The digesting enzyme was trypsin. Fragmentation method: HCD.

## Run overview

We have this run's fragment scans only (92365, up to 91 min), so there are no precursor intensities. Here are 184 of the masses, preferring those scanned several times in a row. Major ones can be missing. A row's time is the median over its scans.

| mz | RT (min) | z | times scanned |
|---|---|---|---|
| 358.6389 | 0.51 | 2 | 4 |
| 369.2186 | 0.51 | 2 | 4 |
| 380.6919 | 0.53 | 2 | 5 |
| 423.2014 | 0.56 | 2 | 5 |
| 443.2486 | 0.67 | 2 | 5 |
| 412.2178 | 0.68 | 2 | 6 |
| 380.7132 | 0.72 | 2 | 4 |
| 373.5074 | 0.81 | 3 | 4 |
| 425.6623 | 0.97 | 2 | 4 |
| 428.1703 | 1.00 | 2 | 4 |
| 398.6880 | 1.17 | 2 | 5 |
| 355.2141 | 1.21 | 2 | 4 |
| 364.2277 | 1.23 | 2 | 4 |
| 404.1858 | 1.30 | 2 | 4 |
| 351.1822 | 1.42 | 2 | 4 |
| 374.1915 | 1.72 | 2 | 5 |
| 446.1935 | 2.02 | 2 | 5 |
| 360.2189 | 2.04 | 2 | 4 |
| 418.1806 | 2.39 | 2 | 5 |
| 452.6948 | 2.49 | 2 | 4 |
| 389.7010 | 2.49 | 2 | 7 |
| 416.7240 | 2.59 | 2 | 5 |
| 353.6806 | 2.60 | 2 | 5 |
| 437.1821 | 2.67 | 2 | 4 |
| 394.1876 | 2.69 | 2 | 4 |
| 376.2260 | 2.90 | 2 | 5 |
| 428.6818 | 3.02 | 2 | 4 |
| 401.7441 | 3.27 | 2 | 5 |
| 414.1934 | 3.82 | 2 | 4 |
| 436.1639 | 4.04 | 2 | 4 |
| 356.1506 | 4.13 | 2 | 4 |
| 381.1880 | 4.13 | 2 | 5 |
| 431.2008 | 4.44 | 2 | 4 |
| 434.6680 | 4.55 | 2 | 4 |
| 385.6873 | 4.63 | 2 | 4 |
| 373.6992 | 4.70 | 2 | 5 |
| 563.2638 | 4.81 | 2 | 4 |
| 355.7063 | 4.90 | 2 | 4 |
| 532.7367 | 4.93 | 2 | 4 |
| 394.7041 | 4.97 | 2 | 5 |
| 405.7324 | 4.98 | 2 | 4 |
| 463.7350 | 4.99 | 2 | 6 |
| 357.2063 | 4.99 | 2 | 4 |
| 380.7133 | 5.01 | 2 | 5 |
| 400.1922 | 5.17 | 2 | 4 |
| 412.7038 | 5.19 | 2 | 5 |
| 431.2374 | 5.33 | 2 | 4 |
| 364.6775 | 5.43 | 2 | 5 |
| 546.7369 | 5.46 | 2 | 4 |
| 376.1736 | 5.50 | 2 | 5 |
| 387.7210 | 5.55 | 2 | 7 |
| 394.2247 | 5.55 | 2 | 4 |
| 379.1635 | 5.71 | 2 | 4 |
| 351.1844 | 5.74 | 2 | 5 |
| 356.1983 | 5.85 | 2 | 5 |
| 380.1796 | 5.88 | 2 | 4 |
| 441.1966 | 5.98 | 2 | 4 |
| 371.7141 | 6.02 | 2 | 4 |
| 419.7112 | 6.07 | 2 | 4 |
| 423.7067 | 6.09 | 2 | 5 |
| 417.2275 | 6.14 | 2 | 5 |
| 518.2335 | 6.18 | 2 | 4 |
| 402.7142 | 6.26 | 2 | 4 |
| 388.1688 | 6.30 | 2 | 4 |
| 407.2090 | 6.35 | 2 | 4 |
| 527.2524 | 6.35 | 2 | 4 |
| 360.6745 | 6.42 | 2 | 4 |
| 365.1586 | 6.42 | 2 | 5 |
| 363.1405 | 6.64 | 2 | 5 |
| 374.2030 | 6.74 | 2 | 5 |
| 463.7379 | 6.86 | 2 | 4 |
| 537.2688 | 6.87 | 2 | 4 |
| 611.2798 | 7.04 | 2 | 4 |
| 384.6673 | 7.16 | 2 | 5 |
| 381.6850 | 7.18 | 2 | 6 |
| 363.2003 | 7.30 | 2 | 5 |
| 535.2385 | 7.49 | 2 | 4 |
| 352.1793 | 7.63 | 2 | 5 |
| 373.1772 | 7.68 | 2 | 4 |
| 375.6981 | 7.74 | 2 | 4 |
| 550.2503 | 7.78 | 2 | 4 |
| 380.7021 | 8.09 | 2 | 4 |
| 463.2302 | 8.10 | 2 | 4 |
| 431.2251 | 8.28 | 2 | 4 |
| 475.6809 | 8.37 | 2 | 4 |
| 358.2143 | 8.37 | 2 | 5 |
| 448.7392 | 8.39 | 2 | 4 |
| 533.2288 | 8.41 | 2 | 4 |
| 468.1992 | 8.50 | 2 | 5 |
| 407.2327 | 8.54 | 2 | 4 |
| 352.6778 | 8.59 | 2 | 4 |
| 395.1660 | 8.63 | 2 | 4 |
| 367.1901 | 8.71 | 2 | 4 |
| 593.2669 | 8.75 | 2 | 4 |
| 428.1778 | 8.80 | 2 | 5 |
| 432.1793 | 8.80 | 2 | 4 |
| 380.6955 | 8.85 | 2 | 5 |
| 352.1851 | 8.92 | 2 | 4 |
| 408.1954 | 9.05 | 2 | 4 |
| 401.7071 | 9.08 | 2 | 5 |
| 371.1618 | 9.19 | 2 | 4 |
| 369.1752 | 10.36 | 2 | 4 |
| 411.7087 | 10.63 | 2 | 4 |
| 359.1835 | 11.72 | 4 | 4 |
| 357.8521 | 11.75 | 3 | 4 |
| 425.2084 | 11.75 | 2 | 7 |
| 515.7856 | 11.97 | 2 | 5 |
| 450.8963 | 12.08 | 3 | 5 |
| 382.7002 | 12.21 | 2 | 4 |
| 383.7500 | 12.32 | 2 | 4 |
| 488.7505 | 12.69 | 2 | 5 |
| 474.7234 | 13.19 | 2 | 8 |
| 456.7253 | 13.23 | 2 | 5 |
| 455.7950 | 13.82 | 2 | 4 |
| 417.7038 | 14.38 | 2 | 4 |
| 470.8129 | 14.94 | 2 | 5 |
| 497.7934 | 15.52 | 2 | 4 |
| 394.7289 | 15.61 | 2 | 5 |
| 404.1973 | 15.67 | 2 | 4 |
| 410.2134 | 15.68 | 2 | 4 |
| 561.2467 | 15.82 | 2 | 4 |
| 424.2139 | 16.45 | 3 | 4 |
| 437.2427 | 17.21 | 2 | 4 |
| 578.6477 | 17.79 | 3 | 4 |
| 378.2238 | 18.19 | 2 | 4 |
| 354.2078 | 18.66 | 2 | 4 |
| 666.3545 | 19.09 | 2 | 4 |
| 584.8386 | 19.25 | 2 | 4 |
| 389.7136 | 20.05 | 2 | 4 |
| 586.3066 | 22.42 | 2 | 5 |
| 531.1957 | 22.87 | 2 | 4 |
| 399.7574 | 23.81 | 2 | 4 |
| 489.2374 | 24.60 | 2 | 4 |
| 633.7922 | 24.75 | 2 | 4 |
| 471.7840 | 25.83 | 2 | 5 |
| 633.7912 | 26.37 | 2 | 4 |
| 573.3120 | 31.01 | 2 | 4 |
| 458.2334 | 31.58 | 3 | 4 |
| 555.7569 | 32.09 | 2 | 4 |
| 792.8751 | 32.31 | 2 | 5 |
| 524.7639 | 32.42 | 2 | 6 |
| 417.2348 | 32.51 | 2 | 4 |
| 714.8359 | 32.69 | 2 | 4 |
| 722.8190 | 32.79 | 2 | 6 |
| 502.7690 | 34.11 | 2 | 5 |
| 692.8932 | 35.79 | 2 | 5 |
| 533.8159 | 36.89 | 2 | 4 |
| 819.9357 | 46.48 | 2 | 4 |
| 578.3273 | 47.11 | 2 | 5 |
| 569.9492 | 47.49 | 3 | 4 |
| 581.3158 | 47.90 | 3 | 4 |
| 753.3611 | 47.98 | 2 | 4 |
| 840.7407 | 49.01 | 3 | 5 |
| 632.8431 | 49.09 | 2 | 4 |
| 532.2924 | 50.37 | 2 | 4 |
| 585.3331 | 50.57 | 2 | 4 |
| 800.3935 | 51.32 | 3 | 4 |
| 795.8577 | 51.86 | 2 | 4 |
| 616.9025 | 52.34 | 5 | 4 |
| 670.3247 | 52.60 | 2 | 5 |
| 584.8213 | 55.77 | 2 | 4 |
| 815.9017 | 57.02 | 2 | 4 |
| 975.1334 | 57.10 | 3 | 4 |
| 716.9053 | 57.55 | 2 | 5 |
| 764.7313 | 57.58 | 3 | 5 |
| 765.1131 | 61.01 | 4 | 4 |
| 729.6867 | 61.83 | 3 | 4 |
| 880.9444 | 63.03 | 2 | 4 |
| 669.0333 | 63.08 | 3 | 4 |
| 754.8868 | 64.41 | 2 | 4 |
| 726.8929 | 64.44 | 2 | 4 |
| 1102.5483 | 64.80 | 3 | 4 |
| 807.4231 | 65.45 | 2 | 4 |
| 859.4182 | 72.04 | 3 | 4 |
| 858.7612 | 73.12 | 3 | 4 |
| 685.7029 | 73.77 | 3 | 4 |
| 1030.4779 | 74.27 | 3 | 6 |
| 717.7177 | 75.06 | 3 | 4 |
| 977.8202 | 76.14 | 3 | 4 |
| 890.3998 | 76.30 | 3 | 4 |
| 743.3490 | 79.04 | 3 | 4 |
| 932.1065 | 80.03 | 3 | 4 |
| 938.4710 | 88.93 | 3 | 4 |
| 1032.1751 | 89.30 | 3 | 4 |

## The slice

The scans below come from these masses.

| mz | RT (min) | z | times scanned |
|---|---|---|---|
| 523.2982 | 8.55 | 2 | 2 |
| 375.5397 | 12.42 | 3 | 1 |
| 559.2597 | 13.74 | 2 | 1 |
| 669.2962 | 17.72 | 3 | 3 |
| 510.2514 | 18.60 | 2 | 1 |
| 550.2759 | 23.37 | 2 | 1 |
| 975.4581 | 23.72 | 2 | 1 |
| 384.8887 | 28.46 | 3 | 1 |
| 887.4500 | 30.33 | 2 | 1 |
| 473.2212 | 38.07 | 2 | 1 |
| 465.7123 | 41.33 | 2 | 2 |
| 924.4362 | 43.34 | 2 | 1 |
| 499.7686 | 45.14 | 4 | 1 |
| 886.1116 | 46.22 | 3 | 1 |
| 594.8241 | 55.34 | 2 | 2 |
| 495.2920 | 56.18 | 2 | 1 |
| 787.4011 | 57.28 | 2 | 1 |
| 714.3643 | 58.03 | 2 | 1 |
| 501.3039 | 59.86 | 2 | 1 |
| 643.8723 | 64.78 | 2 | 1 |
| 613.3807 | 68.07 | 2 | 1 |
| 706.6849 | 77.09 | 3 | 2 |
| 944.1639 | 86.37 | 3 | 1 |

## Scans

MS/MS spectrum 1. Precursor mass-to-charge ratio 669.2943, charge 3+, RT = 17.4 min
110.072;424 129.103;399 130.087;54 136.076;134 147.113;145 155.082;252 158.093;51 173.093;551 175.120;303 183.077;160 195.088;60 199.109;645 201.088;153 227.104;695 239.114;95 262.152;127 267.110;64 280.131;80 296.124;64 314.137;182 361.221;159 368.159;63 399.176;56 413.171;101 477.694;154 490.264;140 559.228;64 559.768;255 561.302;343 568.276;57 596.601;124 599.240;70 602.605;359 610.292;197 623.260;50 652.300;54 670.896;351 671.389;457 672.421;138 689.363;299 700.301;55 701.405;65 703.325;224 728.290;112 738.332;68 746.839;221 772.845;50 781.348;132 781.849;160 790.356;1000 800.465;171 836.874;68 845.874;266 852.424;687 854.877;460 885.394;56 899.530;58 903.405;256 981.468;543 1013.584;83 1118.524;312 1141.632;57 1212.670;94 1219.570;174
Call: EAPESSGETHEYQAEVSR
Confidence: very high, 99%
Ions assigned:
| m/z | ion |
|---|---|
| 110.07 | imm. H |
| 136.08 | imm. Y |
| 158.09 | y1-NH3 |
| 173.09 | a2 |
| 175.12 | y1 |
| 183.08 | b2-H2O |
| 199.11 | PE-CO internal |
| 201.09 | b2 |
| 227.10 | PE internal |
| 239.11 | TH internal |
| 262.15 | y2 |
| 267.11 | HE internal |
| 280.13 | b3-H2O |
| 296.12 | PES-H2O internal |
| 314.14 | PES internal |
| 361.22 | y3 |
| 368.16 | ETH internal |
| 490.26 | y4 |
| 559.77 | y9(2+) |
| 561.30 | y5 |
| 602.61 | y16(3+) |
| 610.29 | y10(2+) |
| 689.36 | y6 |
| 703.33 | y12(2+) |
| 738.33 | y13-NH3(2+) |
| 746.84 | y13(2+) |
| 781.35 | y14-H2O(2+) |
| 781.85 | y14-NH3(2+) |
| 790.36 | y14(2+) |
| 845.87 | y15-H2O(2+) |
| 852.42 | y7 |
| 854.88 | y15(2+) |
| 903.41 | y16(2+) |
| 981.47 | y8 |
| 1118.52 | y9 |
| 1219.57 | y10 |

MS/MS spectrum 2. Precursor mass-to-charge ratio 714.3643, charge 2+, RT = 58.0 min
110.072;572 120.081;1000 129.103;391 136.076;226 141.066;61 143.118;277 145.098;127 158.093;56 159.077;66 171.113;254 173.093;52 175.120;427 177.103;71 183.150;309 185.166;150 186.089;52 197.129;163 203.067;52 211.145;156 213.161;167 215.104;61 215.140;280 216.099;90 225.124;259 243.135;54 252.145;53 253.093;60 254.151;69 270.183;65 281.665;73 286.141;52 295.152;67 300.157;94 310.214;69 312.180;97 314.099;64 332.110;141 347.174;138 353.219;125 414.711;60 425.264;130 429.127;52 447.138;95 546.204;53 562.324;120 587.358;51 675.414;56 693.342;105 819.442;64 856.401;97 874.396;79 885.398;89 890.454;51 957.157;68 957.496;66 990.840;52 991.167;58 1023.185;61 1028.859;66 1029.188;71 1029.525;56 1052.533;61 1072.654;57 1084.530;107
Call: VLMPIFDSYQSK
Confidence: low, 45%
Ions assigned:
| m/z | ion |
|---|---|
| 120.08 | imm. F |
| 129.10 | y1-H2O |
| 136.08 | imm. Y |
| 185.17 | a2 |
| 213.16 | b2 |
| 874.40 | y7 |
| 1084.53 | y9 |

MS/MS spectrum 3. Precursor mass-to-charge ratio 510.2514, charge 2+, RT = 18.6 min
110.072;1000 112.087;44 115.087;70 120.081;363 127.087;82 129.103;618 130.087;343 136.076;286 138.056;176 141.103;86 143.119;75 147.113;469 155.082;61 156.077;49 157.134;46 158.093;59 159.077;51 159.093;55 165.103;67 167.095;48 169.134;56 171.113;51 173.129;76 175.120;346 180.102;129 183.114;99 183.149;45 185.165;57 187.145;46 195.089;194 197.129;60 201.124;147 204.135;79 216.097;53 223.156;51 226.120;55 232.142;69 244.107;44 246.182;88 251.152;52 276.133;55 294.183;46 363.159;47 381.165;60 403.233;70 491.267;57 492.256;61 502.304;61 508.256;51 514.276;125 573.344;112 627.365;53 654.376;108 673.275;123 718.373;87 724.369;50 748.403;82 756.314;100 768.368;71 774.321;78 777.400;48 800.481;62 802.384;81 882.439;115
Call: HGWEYTVK
Confidence: very high, 99%
Ions assigned:
| m/z | ion |
|---|---|
| 110.07 | imm. H |
| 129.10 | y1-H2O |
| 130.09 | y1-NH3 |
| 136.08 | imm. Y |
| 147.11 | y1 |
| 159.09 | imm. W |
| 167.10 | a2 |
| 195.09 | b2 |
| 246.18 | y2 |
| 363.16 | b3-H2O |
| 381.17 | b3 |
| 673.28 | b5 |
| 756.31 | b6-H2O |
| 774.32 | b6 |
| 882.44 | y7 |

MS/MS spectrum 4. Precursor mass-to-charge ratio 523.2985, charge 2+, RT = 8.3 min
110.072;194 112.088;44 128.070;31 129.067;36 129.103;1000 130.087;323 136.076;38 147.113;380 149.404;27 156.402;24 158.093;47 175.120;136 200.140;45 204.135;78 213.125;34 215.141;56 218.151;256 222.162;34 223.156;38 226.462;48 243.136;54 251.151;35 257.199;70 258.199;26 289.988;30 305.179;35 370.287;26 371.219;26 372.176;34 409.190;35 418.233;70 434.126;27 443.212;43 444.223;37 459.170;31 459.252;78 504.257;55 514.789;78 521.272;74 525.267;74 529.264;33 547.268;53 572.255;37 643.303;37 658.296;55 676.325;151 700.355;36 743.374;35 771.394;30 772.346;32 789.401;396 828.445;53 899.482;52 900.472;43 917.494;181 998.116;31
Call: KKIEEAEAK
Confidence: very high, 99%
Ions assigned:
| m/z | ion |
|---|---|
| 129.10 | y1-H2O |
| 130.09 | y1-NH3 |
| 147.11 | y1 |
| 200.14 | y2-H2O |
| 215.14 | IE-CO internal |
| 218.15 | y2 |
| 243.14 | IE internal |
| 257.20 | b2 |
| 370.29 | b3 |
| 372.18 | IEE internal |
| 418.23 | y4 |
| 443.21 | IEEA internal |
| 459.25 | y8(2+) |
| 514.79 | p-NH3(2+) |
| 529.26 | y5-H2O |
| 547.27 | y5 |
| 658.30 | y6-H2O |
| 676.33 | y6 |
| 771.39 | y7-H2O |
| 789.40 | y7 |
| 828.45 | b7 |
| 899.48 | b8 |
| 900.47 | y8-NH3 |
| 917.49 | y8 |

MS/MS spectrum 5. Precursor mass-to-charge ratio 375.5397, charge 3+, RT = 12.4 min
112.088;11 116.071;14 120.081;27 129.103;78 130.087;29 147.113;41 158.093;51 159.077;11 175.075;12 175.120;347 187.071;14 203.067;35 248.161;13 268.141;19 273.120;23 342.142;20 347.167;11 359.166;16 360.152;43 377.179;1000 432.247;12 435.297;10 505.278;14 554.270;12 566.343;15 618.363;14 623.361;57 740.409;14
Call: VGEVAQSHGLK
Confidence: low, 60%
Ions assigned:
| m/z | ion |
|---|---|
| 129.10 | a2 |
| 130.09 | y1-NH3 |
| 147.11 | y1 |
| 740.41 | y7 |

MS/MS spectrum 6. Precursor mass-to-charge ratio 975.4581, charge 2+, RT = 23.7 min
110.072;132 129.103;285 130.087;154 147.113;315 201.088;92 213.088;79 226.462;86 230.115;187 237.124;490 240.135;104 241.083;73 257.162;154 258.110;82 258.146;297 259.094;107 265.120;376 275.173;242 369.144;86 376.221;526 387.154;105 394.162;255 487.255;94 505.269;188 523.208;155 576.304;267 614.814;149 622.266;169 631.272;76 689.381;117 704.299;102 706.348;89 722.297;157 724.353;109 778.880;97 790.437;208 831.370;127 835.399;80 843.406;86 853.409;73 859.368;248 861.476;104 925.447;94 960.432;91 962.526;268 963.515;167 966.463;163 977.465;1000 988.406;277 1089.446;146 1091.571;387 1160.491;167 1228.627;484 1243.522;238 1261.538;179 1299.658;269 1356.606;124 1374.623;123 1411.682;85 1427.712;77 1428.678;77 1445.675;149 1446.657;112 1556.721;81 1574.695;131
Call: TYEEQAHETATLAETQK
Confidence: very high, 99%
Ions assigned:
| m/z | ion |
|---|---|
| 110.07 | imm. H |
| 129.10 | y1-H2O |
| 130.09 | y1-NH3 |
| 147.11 | y1 |
| 201.09 | AE internal |
| 230.12 | TQ internal |
| 237.12 | a2 |
| 241.08 | EE-H2O internal |
| 257.16 | y2-H2O |
| 258.11 | EQ internal |
| 258.15 | y2-NH3 |
| 259.09 | EE internal |
| 265.12 | b2 |
| 275.17 | y2 |
| 369.14 | EEQ-H2O internal |
| 376.22 | y3 |
| 387.15 | EEQ internal |
| 394.16 | b3 |
| 487.26 | y4-H2O |
| 505.27 | y4 |
| 523.21 | b4 |
| 576.30 | y5 |
| 614.81 | y11(2+) |
| 622.27 | b11-H2O(2+) |
| 631.27 | b11(2+) |
| 689.38 | y6 |
| 704.30 | b6-H2O |
| 722.30 | b6 |
| 778.88 | y14(2+) |
| 790.44 | y7 |
| 831.37 | a7 |
| 843.41 | y15(2+) |
| 859.37 | b7 |
| 861.48 | y8 |
| 962.53 | y9 |
| 966.46 | p-H2O(2+) |
| 988.41 | b8 |
| 1089.45 | b9 |
| 1091.57 | y10 |
| 1160.49 | b10 |
| 1228.63 | y11 |
| 1243.52 | b11-H2O |
| 1261.54 | b11 |
| 1299.66 | y12 |
| 1356.61 | b12-H2O |
| 1374.62 | b12 |
| 1427.71 | y13 |
| 1445.68 | b13 |
| 1574.70 | b14 |

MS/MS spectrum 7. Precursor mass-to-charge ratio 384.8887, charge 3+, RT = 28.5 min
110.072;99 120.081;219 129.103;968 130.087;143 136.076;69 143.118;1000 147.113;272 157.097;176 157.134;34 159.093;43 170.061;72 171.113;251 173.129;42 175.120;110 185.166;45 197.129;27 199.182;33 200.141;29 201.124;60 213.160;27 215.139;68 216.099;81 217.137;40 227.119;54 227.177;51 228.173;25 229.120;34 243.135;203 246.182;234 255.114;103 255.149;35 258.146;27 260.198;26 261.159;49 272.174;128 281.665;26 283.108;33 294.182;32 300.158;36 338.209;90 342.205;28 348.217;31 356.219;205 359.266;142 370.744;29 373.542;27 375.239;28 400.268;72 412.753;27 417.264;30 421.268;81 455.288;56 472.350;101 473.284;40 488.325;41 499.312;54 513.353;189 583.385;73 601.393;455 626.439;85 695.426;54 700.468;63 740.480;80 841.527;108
Call: NPFVANHLLK
Confidence: high, 85%
Ions assigned:
| m/z | ion |
|---|---|
| 110.07 | imm. H |
| 120.08 | imm. F |
| 129.10 | y1-H2O |
| 130.09 | y1-NH3 |
| 147.11 | y1 |
| 260.20 | y2 |
| 348.22 | y6(2+) |
| 695.43 | y6 |

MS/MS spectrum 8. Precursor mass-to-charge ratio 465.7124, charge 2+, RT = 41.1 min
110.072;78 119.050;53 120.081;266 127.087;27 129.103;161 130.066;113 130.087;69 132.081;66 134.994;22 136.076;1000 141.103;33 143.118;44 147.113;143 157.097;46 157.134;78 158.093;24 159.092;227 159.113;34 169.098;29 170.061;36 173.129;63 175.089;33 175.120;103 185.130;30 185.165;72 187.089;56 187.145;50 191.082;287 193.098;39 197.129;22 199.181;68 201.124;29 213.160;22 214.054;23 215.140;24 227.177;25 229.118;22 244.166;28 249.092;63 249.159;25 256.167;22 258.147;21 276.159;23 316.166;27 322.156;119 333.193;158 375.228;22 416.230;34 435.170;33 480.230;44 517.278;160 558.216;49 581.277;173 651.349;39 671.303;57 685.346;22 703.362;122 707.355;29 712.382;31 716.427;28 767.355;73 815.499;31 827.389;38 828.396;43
Call: none found

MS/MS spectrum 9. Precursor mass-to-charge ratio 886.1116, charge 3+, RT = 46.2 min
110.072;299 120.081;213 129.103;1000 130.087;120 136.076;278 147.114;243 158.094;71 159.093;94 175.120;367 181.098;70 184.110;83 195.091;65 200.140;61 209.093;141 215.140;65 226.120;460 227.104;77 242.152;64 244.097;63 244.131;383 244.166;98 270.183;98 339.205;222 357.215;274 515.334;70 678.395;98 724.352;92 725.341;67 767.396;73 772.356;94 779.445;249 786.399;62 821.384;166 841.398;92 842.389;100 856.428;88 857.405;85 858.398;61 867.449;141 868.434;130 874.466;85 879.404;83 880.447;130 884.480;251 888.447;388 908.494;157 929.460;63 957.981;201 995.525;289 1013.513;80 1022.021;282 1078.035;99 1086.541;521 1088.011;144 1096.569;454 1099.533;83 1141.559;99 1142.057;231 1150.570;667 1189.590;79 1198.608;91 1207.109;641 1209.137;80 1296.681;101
Call: DKLQEQGFREESITSETYLNLR
Confidence: very high, 99%
Ions assigned:
| m/z | ion |
|---|---|
| 120.08 | imm. F |
| 136.08 | imm. Y |
| 158.09 | y1-NH3 |
| 175.12 | y1 |
| 215.14 | IT internal |
| 226.12 | b2-H2O |
| 227.10 | b2-NH3 |
| 242.15 | LQ internal |
| 244.13 | b2 |
| 339.21 | b3-H2O |
| 357.22 | b3 |
| 515.33 | y4 |
| 678.40 | y5 |
| 724.35 | b12(2+) |
| 725.34 | b6-NH3 |
| 779.45 | y6 |
| 880.45 | p-NH3(3+) |
| 908.49 | y7 |
| 929.46 | y15(2+) |
| 957.98 | y16(2+) |
| 995.53 | y8 |
| 1013.51 | y17-NH3(2+) |
| 1022.02 | y17(2+) |
| 1078.04 | y18-NH3(2+) |
| 1086.54 | y18(2+) |
| 1096.57 | y9 |
| 1141.56 | y19-H2O(2+) |
| 1142.06 | y19-NH3(2+) |
| 1150.57 | y19(2+) |
| 1198.61 | y20-NH3(2+) |
| 1207.11 | y20(2+) |
| 1296.68 | y11 |

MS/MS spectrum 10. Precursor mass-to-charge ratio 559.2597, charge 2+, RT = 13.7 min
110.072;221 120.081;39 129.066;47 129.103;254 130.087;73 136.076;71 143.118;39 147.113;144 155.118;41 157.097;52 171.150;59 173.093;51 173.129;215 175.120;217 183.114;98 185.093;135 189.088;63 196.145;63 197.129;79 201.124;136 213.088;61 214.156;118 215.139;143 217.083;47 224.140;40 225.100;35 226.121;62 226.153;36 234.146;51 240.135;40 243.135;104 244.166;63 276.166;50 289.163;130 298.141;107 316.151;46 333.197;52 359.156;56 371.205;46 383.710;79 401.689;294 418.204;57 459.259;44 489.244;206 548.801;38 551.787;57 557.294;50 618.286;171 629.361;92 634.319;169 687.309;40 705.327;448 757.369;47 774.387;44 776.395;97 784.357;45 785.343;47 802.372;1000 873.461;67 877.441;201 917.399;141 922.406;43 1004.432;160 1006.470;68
Call: LSDPSEAENR
Confidence: very high, 99%
Ions assigned:
| m/z | ion |
|---|---|
| 157.10 | PS-CO internal |
| 173.13 | a2 |
| 175.12 | y1 |
| 183.11 | b2-H2O |
| 185.09 | PS internal |
| 189.09 | SE-CO internal |
| 201.12 | b2 |
| 213.09 | DP internal |
| 217.08 | SE internal |
| 289.16 | y2 |
| 298.14 | b3-H2O |
| 316.15 | b3 |
| 401.69 | y7(2+) |
| 418.20 | y3 |
| 489.24 | y4 |
| 618.29 | y5 |
| 687.31 | y6-H2O |
| 784.36 | y7-H2O |
| 785.34 | y7-NH3 |
| 802.37 | y7 |
| 917.40 | y8 |
| 1004.43 | y9 |

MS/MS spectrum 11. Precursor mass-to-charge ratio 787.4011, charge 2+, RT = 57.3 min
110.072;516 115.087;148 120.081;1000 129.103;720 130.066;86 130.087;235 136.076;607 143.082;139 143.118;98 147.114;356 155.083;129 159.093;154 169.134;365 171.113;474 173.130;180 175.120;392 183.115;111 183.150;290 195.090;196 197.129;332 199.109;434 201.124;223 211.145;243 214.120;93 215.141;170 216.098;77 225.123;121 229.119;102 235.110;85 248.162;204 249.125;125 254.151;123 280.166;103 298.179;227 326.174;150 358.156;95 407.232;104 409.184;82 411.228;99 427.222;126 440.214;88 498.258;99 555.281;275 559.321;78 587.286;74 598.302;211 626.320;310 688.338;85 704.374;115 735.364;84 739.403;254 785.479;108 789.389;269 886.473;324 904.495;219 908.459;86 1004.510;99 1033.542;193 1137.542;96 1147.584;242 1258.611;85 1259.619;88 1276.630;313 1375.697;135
Call: TPVENFFLAGSYTK
Confidence: very high, 99%
Ions assigned:
| m/z | ion |
|---|---|
| 120.08 | imm. F |
| 129.10 | y1-H2O |
| 130.09 | y1-NH3 |
| 136.08 | imm. Y |
| 147.11 | y1 |
| 169.13 | PV-CO internal |
| 171.11 | a2 |
| 197.13 | PV internal |
| 199.11 | b2 |
| 201.12 | VE-CO internal |
| 216.10 | AGS internal |
| 229.12 | VE internal |
| 248.16 | y2 |
| 280.17 | b3-H2O |
| 298.18 | b3 |
| 326.17 | PVE internal |
| 411.23 | y3 |
| 427.22 | b4 |
| 440.21 | PVEN internal |
| 498.26 | y4 |
| 555.28 | y5 |
| 587.29 | PVENF internal |
| 626.32 | y6 |
| 688.34 | b6 |
| 739.40 | y7 |
| 886.47 | y8 |
| 1033.54 | y9 |
| 1147.58 | y10 |
| 1258.61 | y11-H2O |
| 1259.62 | y11-H2O+i |
| 1276.63 | y11 |
| 1375.70 | y12 |

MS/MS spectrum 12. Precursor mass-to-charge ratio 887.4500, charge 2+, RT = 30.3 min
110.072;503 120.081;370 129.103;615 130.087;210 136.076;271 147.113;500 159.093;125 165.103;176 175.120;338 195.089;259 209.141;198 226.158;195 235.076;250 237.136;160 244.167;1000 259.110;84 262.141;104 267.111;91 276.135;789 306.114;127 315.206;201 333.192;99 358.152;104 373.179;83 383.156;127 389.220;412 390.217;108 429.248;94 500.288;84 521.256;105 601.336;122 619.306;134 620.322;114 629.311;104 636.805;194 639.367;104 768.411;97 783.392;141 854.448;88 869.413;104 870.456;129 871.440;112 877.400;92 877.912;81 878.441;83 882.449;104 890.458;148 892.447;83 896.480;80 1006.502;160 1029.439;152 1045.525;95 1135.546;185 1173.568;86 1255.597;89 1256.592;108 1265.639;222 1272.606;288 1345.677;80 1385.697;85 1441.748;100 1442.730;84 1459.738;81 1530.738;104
Call: FQLLHENYQTANAPK
Confidence: very high, 99%
Ions assigned:
| m/z | ion |
|---|---|
| 110.07 | imm. H |
| 120.08 | imm. F |
| 129.10 | y1-H2O |
| 130.09 | y1-NH3 |
| 136.08 | imm. Y |
| 147.11 | y1 |
| 226.16 | y2-H2O |
| 244.17 | y2 |
| 259.11 | b2-NH3 |
| 267.11 | HE internal |
| 276.14 | b2 |
| 315.21 | y3 |
| 389.22 | b3 |
| 429.25 | y4 |
| 500.29 | y5 |
| 601.34 | y6 |
| 629.31 | b10-NH3(2+) |
| 636.81 | y11(2+) |
| 639.37 | b5 |
| 768.41 | b6 |
| 878.44 | p-H2O(2+) |
| 882.45 | b7 |
| 892.45 | y8 |
| 1006.50 | y9 |
| 1045.53 | b8 |
| 1135.55 | y10 |
| 1173.57 | b9 |
| 1255.60 | y11-NH3 |
| 1256.59 | b10-H2O |
| 1272.61 | y11 |
| 1345.68 | b11 |
| 1385.70 | y12 |
| 1530.74 | b13 |

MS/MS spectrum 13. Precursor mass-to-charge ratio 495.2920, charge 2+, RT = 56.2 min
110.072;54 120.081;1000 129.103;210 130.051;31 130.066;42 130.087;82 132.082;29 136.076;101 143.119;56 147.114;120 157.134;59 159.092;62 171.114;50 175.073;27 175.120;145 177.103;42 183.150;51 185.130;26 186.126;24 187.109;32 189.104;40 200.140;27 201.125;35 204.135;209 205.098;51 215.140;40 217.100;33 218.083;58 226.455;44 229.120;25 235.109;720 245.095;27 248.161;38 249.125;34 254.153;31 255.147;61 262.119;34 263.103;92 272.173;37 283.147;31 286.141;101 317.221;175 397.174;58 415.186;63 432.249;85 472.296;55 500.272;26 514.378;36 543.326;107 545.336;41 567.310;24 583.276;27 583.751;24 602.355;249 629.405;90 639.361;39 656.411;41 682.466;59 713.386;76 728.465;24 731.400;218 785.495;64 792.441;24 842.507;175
Call: FGGVDLILR
Confidence: very high, 99%
Ions assigned:
| m/z | ion |
|---|---|
| 120.08 | imm. F |
| 175.12 | y1 |
| 177.10 | a2 |
| 205.10 | b2 |
| 262.12 | b3 |
| 514.38 | y4 |
| 629.41 | y5 |
| 728.47 | y6 |
| 785.50 | y7 |
| 842.51 | y8 |

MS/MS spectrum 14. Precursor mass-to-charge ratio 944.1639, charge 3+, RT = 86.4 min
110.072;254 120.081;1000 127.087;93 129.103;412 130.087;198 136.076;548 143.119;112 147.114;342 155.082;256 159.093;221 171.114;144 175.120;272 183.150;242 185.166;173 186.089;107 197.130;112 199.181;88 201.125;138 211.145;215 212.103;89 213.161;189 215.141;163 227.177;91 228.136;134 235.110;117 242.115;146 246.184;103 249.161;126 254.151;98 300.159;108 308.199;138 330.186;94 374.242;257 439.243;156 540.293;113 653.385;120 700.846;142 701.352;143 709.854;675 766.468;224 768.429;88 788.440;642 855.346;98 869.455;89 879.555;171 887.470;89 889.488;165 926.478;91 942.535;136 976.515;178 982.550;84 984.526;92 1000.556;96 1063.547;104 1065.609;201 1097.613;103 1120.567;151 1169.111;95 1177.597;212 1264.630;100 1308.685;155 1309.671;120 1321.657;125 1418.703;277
Call: FSLPPLMTLLLGEPGSGGSSTPSMVGAVK
Confidence: very high, 99%
Ions assigned:
| m/z | ion |
|---|---|
| 120.08 | imm. F |
| 127.09 | PG-CO internal |
| 129.10 | y1-H2O |
| 130.09 | y1-NH3 |
| 143.12 | LG-CO internal |
| 147.11 | y1 |
| 155.08 | PG internal |
| 171.11 | LG internal |
| 183.15 | LP-CO internal |
| 197.13 | TL-H2O internal |
| 199.18 | LL-CO internal |
| 201.13 | SL internal |
| 211.15 | LP internal |
| 215.14 | TL internal |
| 227.18 | LL internal |
| 228.14 | VGA internal |
| 235.11 | b2 |
| 242.12 | PGS internal |
| 246.18 | y2 |
| 300.16 | LGE internal |
| 308.20 | LPP internal |
| 330.19 | b3-H2O |
| 374.24 | y4 |
| 439.24 | PPLM internal |
| 700.85 | y16-H2O(2+) |
| 701.35 | y16-NH3(2+) |
| 709.85 | y16(2+) |
| 768.43 | b7-H2O |
| 788.44 | y8 |
| 869.46 | b8-H2O |
| 887.47 | b8 |
| 889.49 | y9 |
| 976.52 | y10 |
| 982.55 | b9-H2O |
| 1000.56 | b9 |
| 1063.55 | y11 |
| 1120.57 | y12 |
| 1177.60 | y13 |
| 1264.63 | y14 |
| 1321.66 | y15 |
| 1418.70 | y16 |

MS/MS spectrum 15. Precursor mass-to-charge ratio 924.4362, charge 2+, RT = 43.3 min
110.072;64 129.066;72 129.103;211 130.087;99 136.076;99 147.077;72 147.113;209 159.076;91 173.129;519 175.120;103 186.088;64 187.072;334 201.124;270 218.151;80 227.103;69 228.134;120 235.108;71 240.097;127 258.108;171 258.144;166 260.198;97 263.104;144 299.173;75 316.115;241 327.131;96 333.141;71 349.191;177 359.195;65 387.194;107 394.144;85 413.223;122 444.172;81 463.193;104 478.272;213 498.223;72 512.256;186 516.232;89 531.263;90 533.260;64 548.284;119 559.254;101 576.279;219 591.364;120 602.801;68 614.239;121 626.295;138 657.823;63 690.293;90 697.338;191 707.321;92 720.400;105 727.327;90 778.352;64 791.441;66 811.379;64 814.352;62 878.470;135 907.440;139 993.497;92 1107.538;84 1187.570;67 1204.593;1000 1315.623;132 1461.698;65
Call: SIGEEQPNDSAEISMLK
Confidence: very high, 99%
Ions assigned:
| m/z | ion |
|---|---|
| 129.10 | y1-H2O |
| 130.09 | y1-NH3 |
| 147.11 | y1 |
| 159.08 | SA internal |
| 173.13 | a2 |
| 187.07 | GE internal |
| 201.12 | b2 |
| 240.10 | EQ-H2O internal |
| 258.11 | EQ internal |
| 258.14 | b3 |
| 260.20 | y2 |
| 316.12 | GEE internal |
| 327.13 | PND internal |
| 359.20 | a4 |
| 387.19 | b4 |
| 444.17 | GEEQ internal |
| 478.27 | y4 |
| 498.22 | b5-H2O |
| 516.23 | b5 |
| 602.80 | y11(2+) |
| 657.82 | y12-H2O(2+) |
| 720.40 | y6 |
| 791.44 | y7 |
| 878.47 | y8 |
| 993.50 | y9 |
| 1107.54 | y10 |
| 1187.57 | y11-NH3 |
| 1204.59 | y11 |
| 1315.62 | y12-NH3 |
| 1461.70 | y13 |

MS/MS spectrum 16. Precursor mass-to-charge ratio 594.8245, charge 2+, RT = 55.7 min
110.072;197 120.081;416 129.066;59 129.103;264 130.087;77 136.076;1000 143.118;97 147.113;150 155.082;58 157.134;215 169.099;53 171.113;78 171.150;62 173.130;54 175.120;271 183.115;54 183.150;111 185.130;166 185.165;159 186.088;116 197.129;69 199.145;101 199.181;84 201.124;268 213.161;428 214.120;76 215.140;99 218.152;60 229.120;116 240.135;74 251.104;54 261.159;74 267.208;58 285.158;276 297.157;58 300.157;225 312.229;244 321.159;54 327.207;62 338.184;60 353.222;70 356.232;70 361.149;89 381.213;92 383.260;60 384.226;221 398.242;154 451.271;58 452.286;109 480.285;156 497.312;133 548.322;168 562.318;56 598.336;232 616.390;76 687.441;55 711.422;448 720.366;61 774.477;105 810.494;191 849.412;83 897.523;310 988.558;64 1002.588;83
Call: AGYSVIFLYR
Confidence: very high, 99%
Ions assigned:
| m/z | ion |
|---|---|
| 120.08 | imm. F |
| 129.07 | b2 |
| 136.08 | imm. Y |
| 175.12 | y1 |
| 321.16 | y2-NH3 |
| 338.18 | y2 |
| 361.15 | b4-H2O |
| 451.27 | y3 |
| 598.34 | y4 |
| 711.42 | y5 |
| 720.37 | b7-H2O |
| 810.49 | y6 |
| 897.52 | y7 |

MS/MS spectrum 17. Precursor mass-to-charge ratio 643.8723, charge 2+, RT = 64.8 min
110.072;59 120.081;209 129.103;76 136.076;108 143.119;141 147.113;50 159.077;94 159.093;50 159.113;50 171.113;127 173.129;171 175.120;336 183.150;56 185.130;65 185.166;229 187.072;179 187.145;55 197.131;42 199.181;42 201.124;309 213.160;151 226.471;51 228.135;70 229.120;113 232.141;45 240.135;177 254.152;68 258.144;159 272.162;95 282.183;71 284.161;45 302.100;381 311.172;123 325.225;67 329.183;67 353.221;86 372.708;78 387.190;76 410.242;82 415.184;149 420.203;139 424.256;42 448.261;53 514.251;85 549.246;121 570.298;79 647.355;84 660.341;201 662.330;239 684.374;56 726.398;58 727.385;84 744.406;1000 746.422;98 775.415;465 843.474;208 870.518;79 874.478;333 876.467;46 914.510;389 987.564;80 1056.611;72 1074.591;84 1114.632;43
Call: VLSITLPDMGLK
Confidence: high, 90%
Ions assigned:
| m/z | ion |
|---|---|
| 129.10 | y1-H2O |
| 147.11 | y1 |
| 185.17 | a2 |
| 213.16 | b2 |
| 282.18 | b3-H2O |
| 448.26 | y4 |
| 660.34 | y6 |
| 874.48 | y8 |
| 987.56 | y9 |
| 1074.59 | y10 |
Likely also present: DADLVILEGMGR, 2+, precursor 644.83. Ions: y1 175.12, b2 187.07, y2 232.14, b3 302.10, b4 415.18, y4 420.20, b5 514.25, y5 549.25, y6 662.33, y7 775.42

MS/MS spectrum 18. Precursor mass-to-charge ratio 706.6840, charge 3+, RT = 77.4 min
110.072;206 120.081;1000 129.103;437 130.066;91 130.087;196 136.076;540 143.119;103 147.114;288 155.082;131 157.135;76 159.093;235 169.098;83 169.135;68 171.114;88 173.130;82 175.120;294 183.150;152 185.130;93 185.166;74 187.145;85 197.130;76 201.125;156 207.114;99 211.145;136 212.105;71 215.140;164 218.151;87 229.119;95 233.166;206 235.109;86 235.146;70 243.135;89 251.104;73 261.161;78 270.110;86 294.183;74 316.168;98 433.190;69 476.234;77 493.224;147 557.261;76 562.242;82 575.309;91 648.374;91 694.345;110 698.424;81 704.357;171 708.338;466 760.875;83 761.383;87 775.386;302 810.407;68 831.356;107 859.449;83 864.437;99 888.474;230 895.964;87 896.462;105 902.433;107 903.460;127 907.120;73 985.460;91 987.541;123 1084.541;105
Call: none found

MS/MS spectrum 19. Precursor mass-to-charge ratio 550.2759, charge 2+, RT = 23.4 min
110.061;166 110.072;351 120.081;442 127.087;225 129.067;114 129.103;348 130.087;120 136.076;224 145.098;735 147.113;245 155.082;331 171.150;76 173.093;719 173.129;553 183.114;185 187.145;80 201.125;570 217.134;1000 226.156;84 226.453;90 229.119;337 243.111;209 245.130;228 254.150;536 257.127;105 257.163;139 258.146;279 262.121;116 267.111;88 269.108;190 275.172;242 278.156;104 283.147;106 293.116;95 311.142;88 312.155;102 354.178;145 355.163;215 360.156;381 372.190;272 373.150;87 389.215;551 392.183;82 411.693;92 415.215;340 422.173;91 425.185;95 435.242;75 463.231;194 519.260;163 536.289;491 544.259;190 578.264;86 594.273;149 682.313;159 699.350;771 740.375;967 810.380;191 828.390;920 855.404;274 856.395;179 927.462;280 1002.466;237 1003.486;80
Call: ATVEYFNQK
Confidence: very high, 99%
Ions assigned:
| m/z | ion |
|---|---|
| 120.08 | imm. F |
| 129.10 | y1-H2O |
| 130.09 | y1-NH3 |
| 136.08 | imm. Y |
| 145.10 | a2 |
| 147.11 | y1 |
| 155.08 | b2-H2O |
| 173.09 | b2 |
| 173.13 | TV-CO internal |
| 183.11 | TV-H2O internal |
| 201.13 | TV internal |
| 229.12 | VE internal |
| 243.11 | NQ internal |
| 254.15 | b3-H2O |
| 257.16 | y2-H2O |
| 258.15 | y2-NH3 |
| 262.12 | FN internal |
| 275.17 | y2 |
| 283.15 | YF-CO internal |
| 293.12 | EY internal |
| 311.14 | YF internal |
| 372.19 | y3-NH3 |
| 389.22 | y3 |
| 392.18 | VEY internal |
| 425.19 | YFN internal |
| 519.26 | y4-NH3 |
| 536.29 | y4 |
| 699.35 | y5 |
| 810.38 | y6-H2O |
| 828.39 | y6 |
| 927.46 | y7 |

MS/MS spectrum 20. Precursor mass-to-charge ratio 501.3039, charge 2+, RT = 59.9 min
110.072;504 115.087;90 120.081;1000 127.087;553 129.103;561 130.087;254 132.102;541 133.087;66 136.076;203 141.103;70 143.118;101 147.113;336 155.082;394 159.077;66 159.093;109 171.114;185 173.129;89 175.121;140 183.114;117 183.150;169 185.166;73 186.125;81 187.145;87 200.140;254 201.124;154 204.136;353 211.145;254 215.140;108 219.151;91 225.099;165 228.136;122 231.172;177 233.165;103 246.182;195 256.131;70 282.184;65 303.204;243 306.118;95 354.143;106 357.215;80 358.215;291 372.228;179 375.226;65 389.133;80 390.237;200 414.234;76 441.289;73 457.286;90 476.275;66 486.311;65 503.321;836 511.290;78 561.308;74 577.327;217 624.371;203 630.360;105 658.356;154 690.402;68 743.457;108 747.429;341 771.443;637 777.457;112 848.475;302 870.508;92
Call: LGDKPLFVL
Confidence: very high, 99%
Ions assigned:
| m/z | ion |
|---|---|
| 120.08 | imm. F |
| 132.10 | y1 |
| 143.12 | a2 |
| 171.11 | b2 |
| 231.17 | y2 |
| 358.22 | PLF internal |
| 414.23 | b4 |
| 457.29 | PLFV internal |
| 486.31 | KPLF internal |
| 511.29 | b5 |
| 624.37 | b6 |
| 771.44 | b7 |
| 870.51 | b8 |

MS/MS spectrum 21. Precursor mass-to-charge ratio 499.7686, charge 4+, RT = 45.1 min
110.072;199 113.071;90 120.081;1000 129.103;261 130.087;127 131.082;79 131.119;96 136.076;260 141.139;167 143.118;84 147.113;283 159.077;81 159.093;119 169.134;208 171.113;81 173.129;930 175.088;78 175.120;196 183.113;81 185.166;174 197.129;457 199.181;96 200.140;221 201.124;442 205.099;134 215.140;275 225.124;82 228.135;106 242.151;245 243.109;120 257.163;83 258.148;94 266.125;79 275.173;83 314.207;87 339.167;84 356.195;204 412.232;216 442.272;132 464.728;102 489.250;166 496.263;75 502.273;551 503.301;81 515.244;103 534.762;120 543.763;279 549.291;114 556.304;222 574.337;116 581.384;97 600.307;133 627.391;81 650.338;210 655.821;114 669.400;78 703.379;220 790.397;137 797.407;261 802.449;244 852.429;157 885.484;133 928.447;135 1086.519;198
Call: SIIQNIQIGTMFTHHQK
Confidence: very high, 99%
Ions assigned:
| m/z | ion |
|---|---|
| 110.07 | imm. H |
| 120.08 | imm. F |
| 129.10 | y1-H2O |
| 130.09 | y1-NH3 |
| 131.08 | GT-CO internal |
| 143.12 | IG-CO internal |
| 147.11 | y1 |
| 159.08 | GT internal |
| 171.11 | IG internal |
| 173.13 | a2 |
| 183.11 | b2-H2O |
| 200.14 | NI-CO internal |
| 201.12 | b2 |
| 228.14 | NI internal |
| 242.15 | IQ internal |
| 243.11 | QN internal |
| 257.16 | y2-H2O |
| 258.15 | y2-NH3 |
| 266.13 | HQ internal |
| 275.17 | y2 |
| 314.21 | b3 |
| 356.20 | IQN internal |
| 412.23 | y3 |
| 442.27 | b4 |
| 464.73 | y7(2+) |
| 534.76 | y9-H2O(2+) |
| 543.76 | y9(2+) |
| 549.29 | y4 |
| 600.31 | y10(2+) |
| 650.34 | y5 |
| 655.82 | y11-NH3(2+) |
| 669.40 | b6 |
| 797.41 | y6 |
| 928.45 | y7 |
| 1086.52 | y9 |

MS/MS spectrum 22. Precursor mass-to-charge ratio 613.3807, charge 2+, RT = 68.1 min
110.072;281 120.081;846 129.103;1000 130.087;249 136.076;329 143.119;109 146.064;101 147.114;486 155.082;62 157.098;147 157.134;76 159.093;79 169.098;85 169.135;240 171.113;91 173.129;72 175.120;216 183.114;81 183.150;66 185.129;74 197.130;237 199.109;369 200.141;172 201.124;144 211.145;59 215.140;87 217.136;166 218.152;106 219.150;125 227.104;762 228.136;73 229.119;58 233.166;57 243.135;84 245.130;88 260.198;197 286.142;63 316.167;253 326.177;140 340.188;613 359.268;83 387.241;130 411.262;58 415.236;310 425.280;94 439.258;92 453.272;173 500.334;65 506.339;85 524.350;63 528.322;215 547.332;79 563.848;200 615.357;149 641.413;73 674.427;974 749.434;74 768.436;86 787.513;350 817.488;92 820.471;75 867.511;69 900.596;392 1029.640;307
Call: VPELLPAFVLK
Confidence: very high, 99%
Ions assigned:
| m/z | ion |
|---|---|
| 120.08 | imm. F |
| 129.10 | y1-H2O |
| 130.09 | y1-NH3 |
| 147.11 | y1 |
| 169.14 | a2 |
| 197.13 | b2 |
| 260.20 | y2 |
| 316.17 | PAF internal |
| 326.18 | b3 |
| 340.19 | PEL internal |
| 359.27 | y3 |
| 411.26 | a4 |
| 415.24 | PAFV internal |
| 439.26 | b4 |
| 453.27 | PELL internal |
| 506.34 | y4 |
| 528.32 | PAFVL internal |
| 563.85 | y10(2+) |
| 674.43 | y6 |
| 787.51 | y7 |
| 900.60 | y8 |
| 1029.64 | y9 |

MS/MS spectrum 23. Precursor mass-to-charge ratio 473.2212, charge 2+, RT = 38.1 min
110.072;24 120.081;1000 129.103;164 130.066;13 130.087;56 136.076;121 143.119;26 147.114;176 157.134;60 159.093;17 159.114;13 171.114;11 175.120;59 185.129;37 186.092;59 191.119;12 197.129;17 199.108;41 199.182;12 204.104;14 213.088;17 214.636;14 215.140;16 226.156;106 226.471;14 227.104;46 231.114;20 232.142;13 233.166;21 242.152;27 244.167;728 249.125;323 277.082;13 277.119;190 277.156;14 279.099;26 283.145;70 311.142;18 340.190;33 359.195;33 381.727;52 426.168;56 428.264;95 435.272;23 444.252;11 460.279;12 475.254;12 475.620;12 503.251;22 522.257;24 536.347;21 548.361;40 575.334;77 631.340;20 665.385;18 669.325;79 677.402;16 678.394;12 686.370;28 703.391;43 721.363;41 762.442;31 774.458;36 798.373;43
Call: FEFYDPK
Confidence: very high, 99%
Ions assigned:
| m/z | ion |
|---|---|
| 120.08 | imm. F |
| 129.10 | y1-H2O |
| 130.09 | y1-NH3 |
| 136.08 | imm. Y |
| 147.11 | y1 |
| 213.09 | DP internal |
| 226.16 | y2-H2O |
| 244.17 | y2 |
| 249.13 | a2 |
| 277.12 | b2 |
| 279.10 | YD internal |
| 283.15 | FY-CO internal |
| 311.14 | FY internal |
| 359.20 | y3 |
| 426.17 | FYD internal |
| 522.26 | y4 |
| 669.33 | y5 |
| 798.37 | y6 |

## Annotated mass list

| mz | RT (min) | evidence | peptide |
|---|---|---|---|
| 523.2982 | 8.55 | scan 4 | KKIEEAEAK |
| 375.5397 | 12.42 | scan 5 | VGEVAQSHGLK (uncertain) |
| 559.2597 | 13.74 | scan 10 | LSDPSEAENR |
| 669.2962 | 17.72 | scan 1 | EAPESSGETHEYQAEVSR |
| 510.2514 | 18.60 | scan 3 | HGWEYTVK |
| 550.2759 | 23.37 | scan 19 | ATVEYFNQK |
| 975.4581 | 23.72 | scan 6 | TYEEQAHETATLAETQK |
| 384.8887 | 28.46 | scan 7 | NPFVANHLLK |
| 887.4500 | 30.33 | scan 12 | FQLLHENYQTANAPK |
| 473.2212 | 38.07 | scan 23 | FEFYDPK |
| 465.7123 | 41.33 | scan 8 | unknown |
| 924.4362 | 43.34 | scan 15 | SIGEEQPNDSAEISMLK |
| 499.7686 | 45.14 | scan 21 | SIIQNIQIGTMFTHHQK |
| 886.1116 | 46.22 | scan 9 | DKLQEQGFREESITSETYLNLR |
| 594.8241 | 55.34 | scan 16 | AGYSVIFLYR |
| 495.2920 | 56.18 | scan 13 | FGGVDLILR |
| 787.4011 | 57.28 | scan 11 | TPVENFFLAGSYTK |
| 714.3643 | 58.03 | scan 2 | VLMPIFDSYQSK (only a guess) |
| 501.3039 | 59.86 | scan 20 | LGDKPLFVL |
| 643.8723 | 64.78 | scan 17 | VLSITLPDMGLK |
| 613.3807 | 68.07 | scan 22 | VPELLPAFVLK |
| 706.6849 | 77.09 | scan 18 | unknown |
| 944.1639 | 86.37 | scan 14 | FSLPPLMTLLLGEPGSGGSSTPSMVGAVK |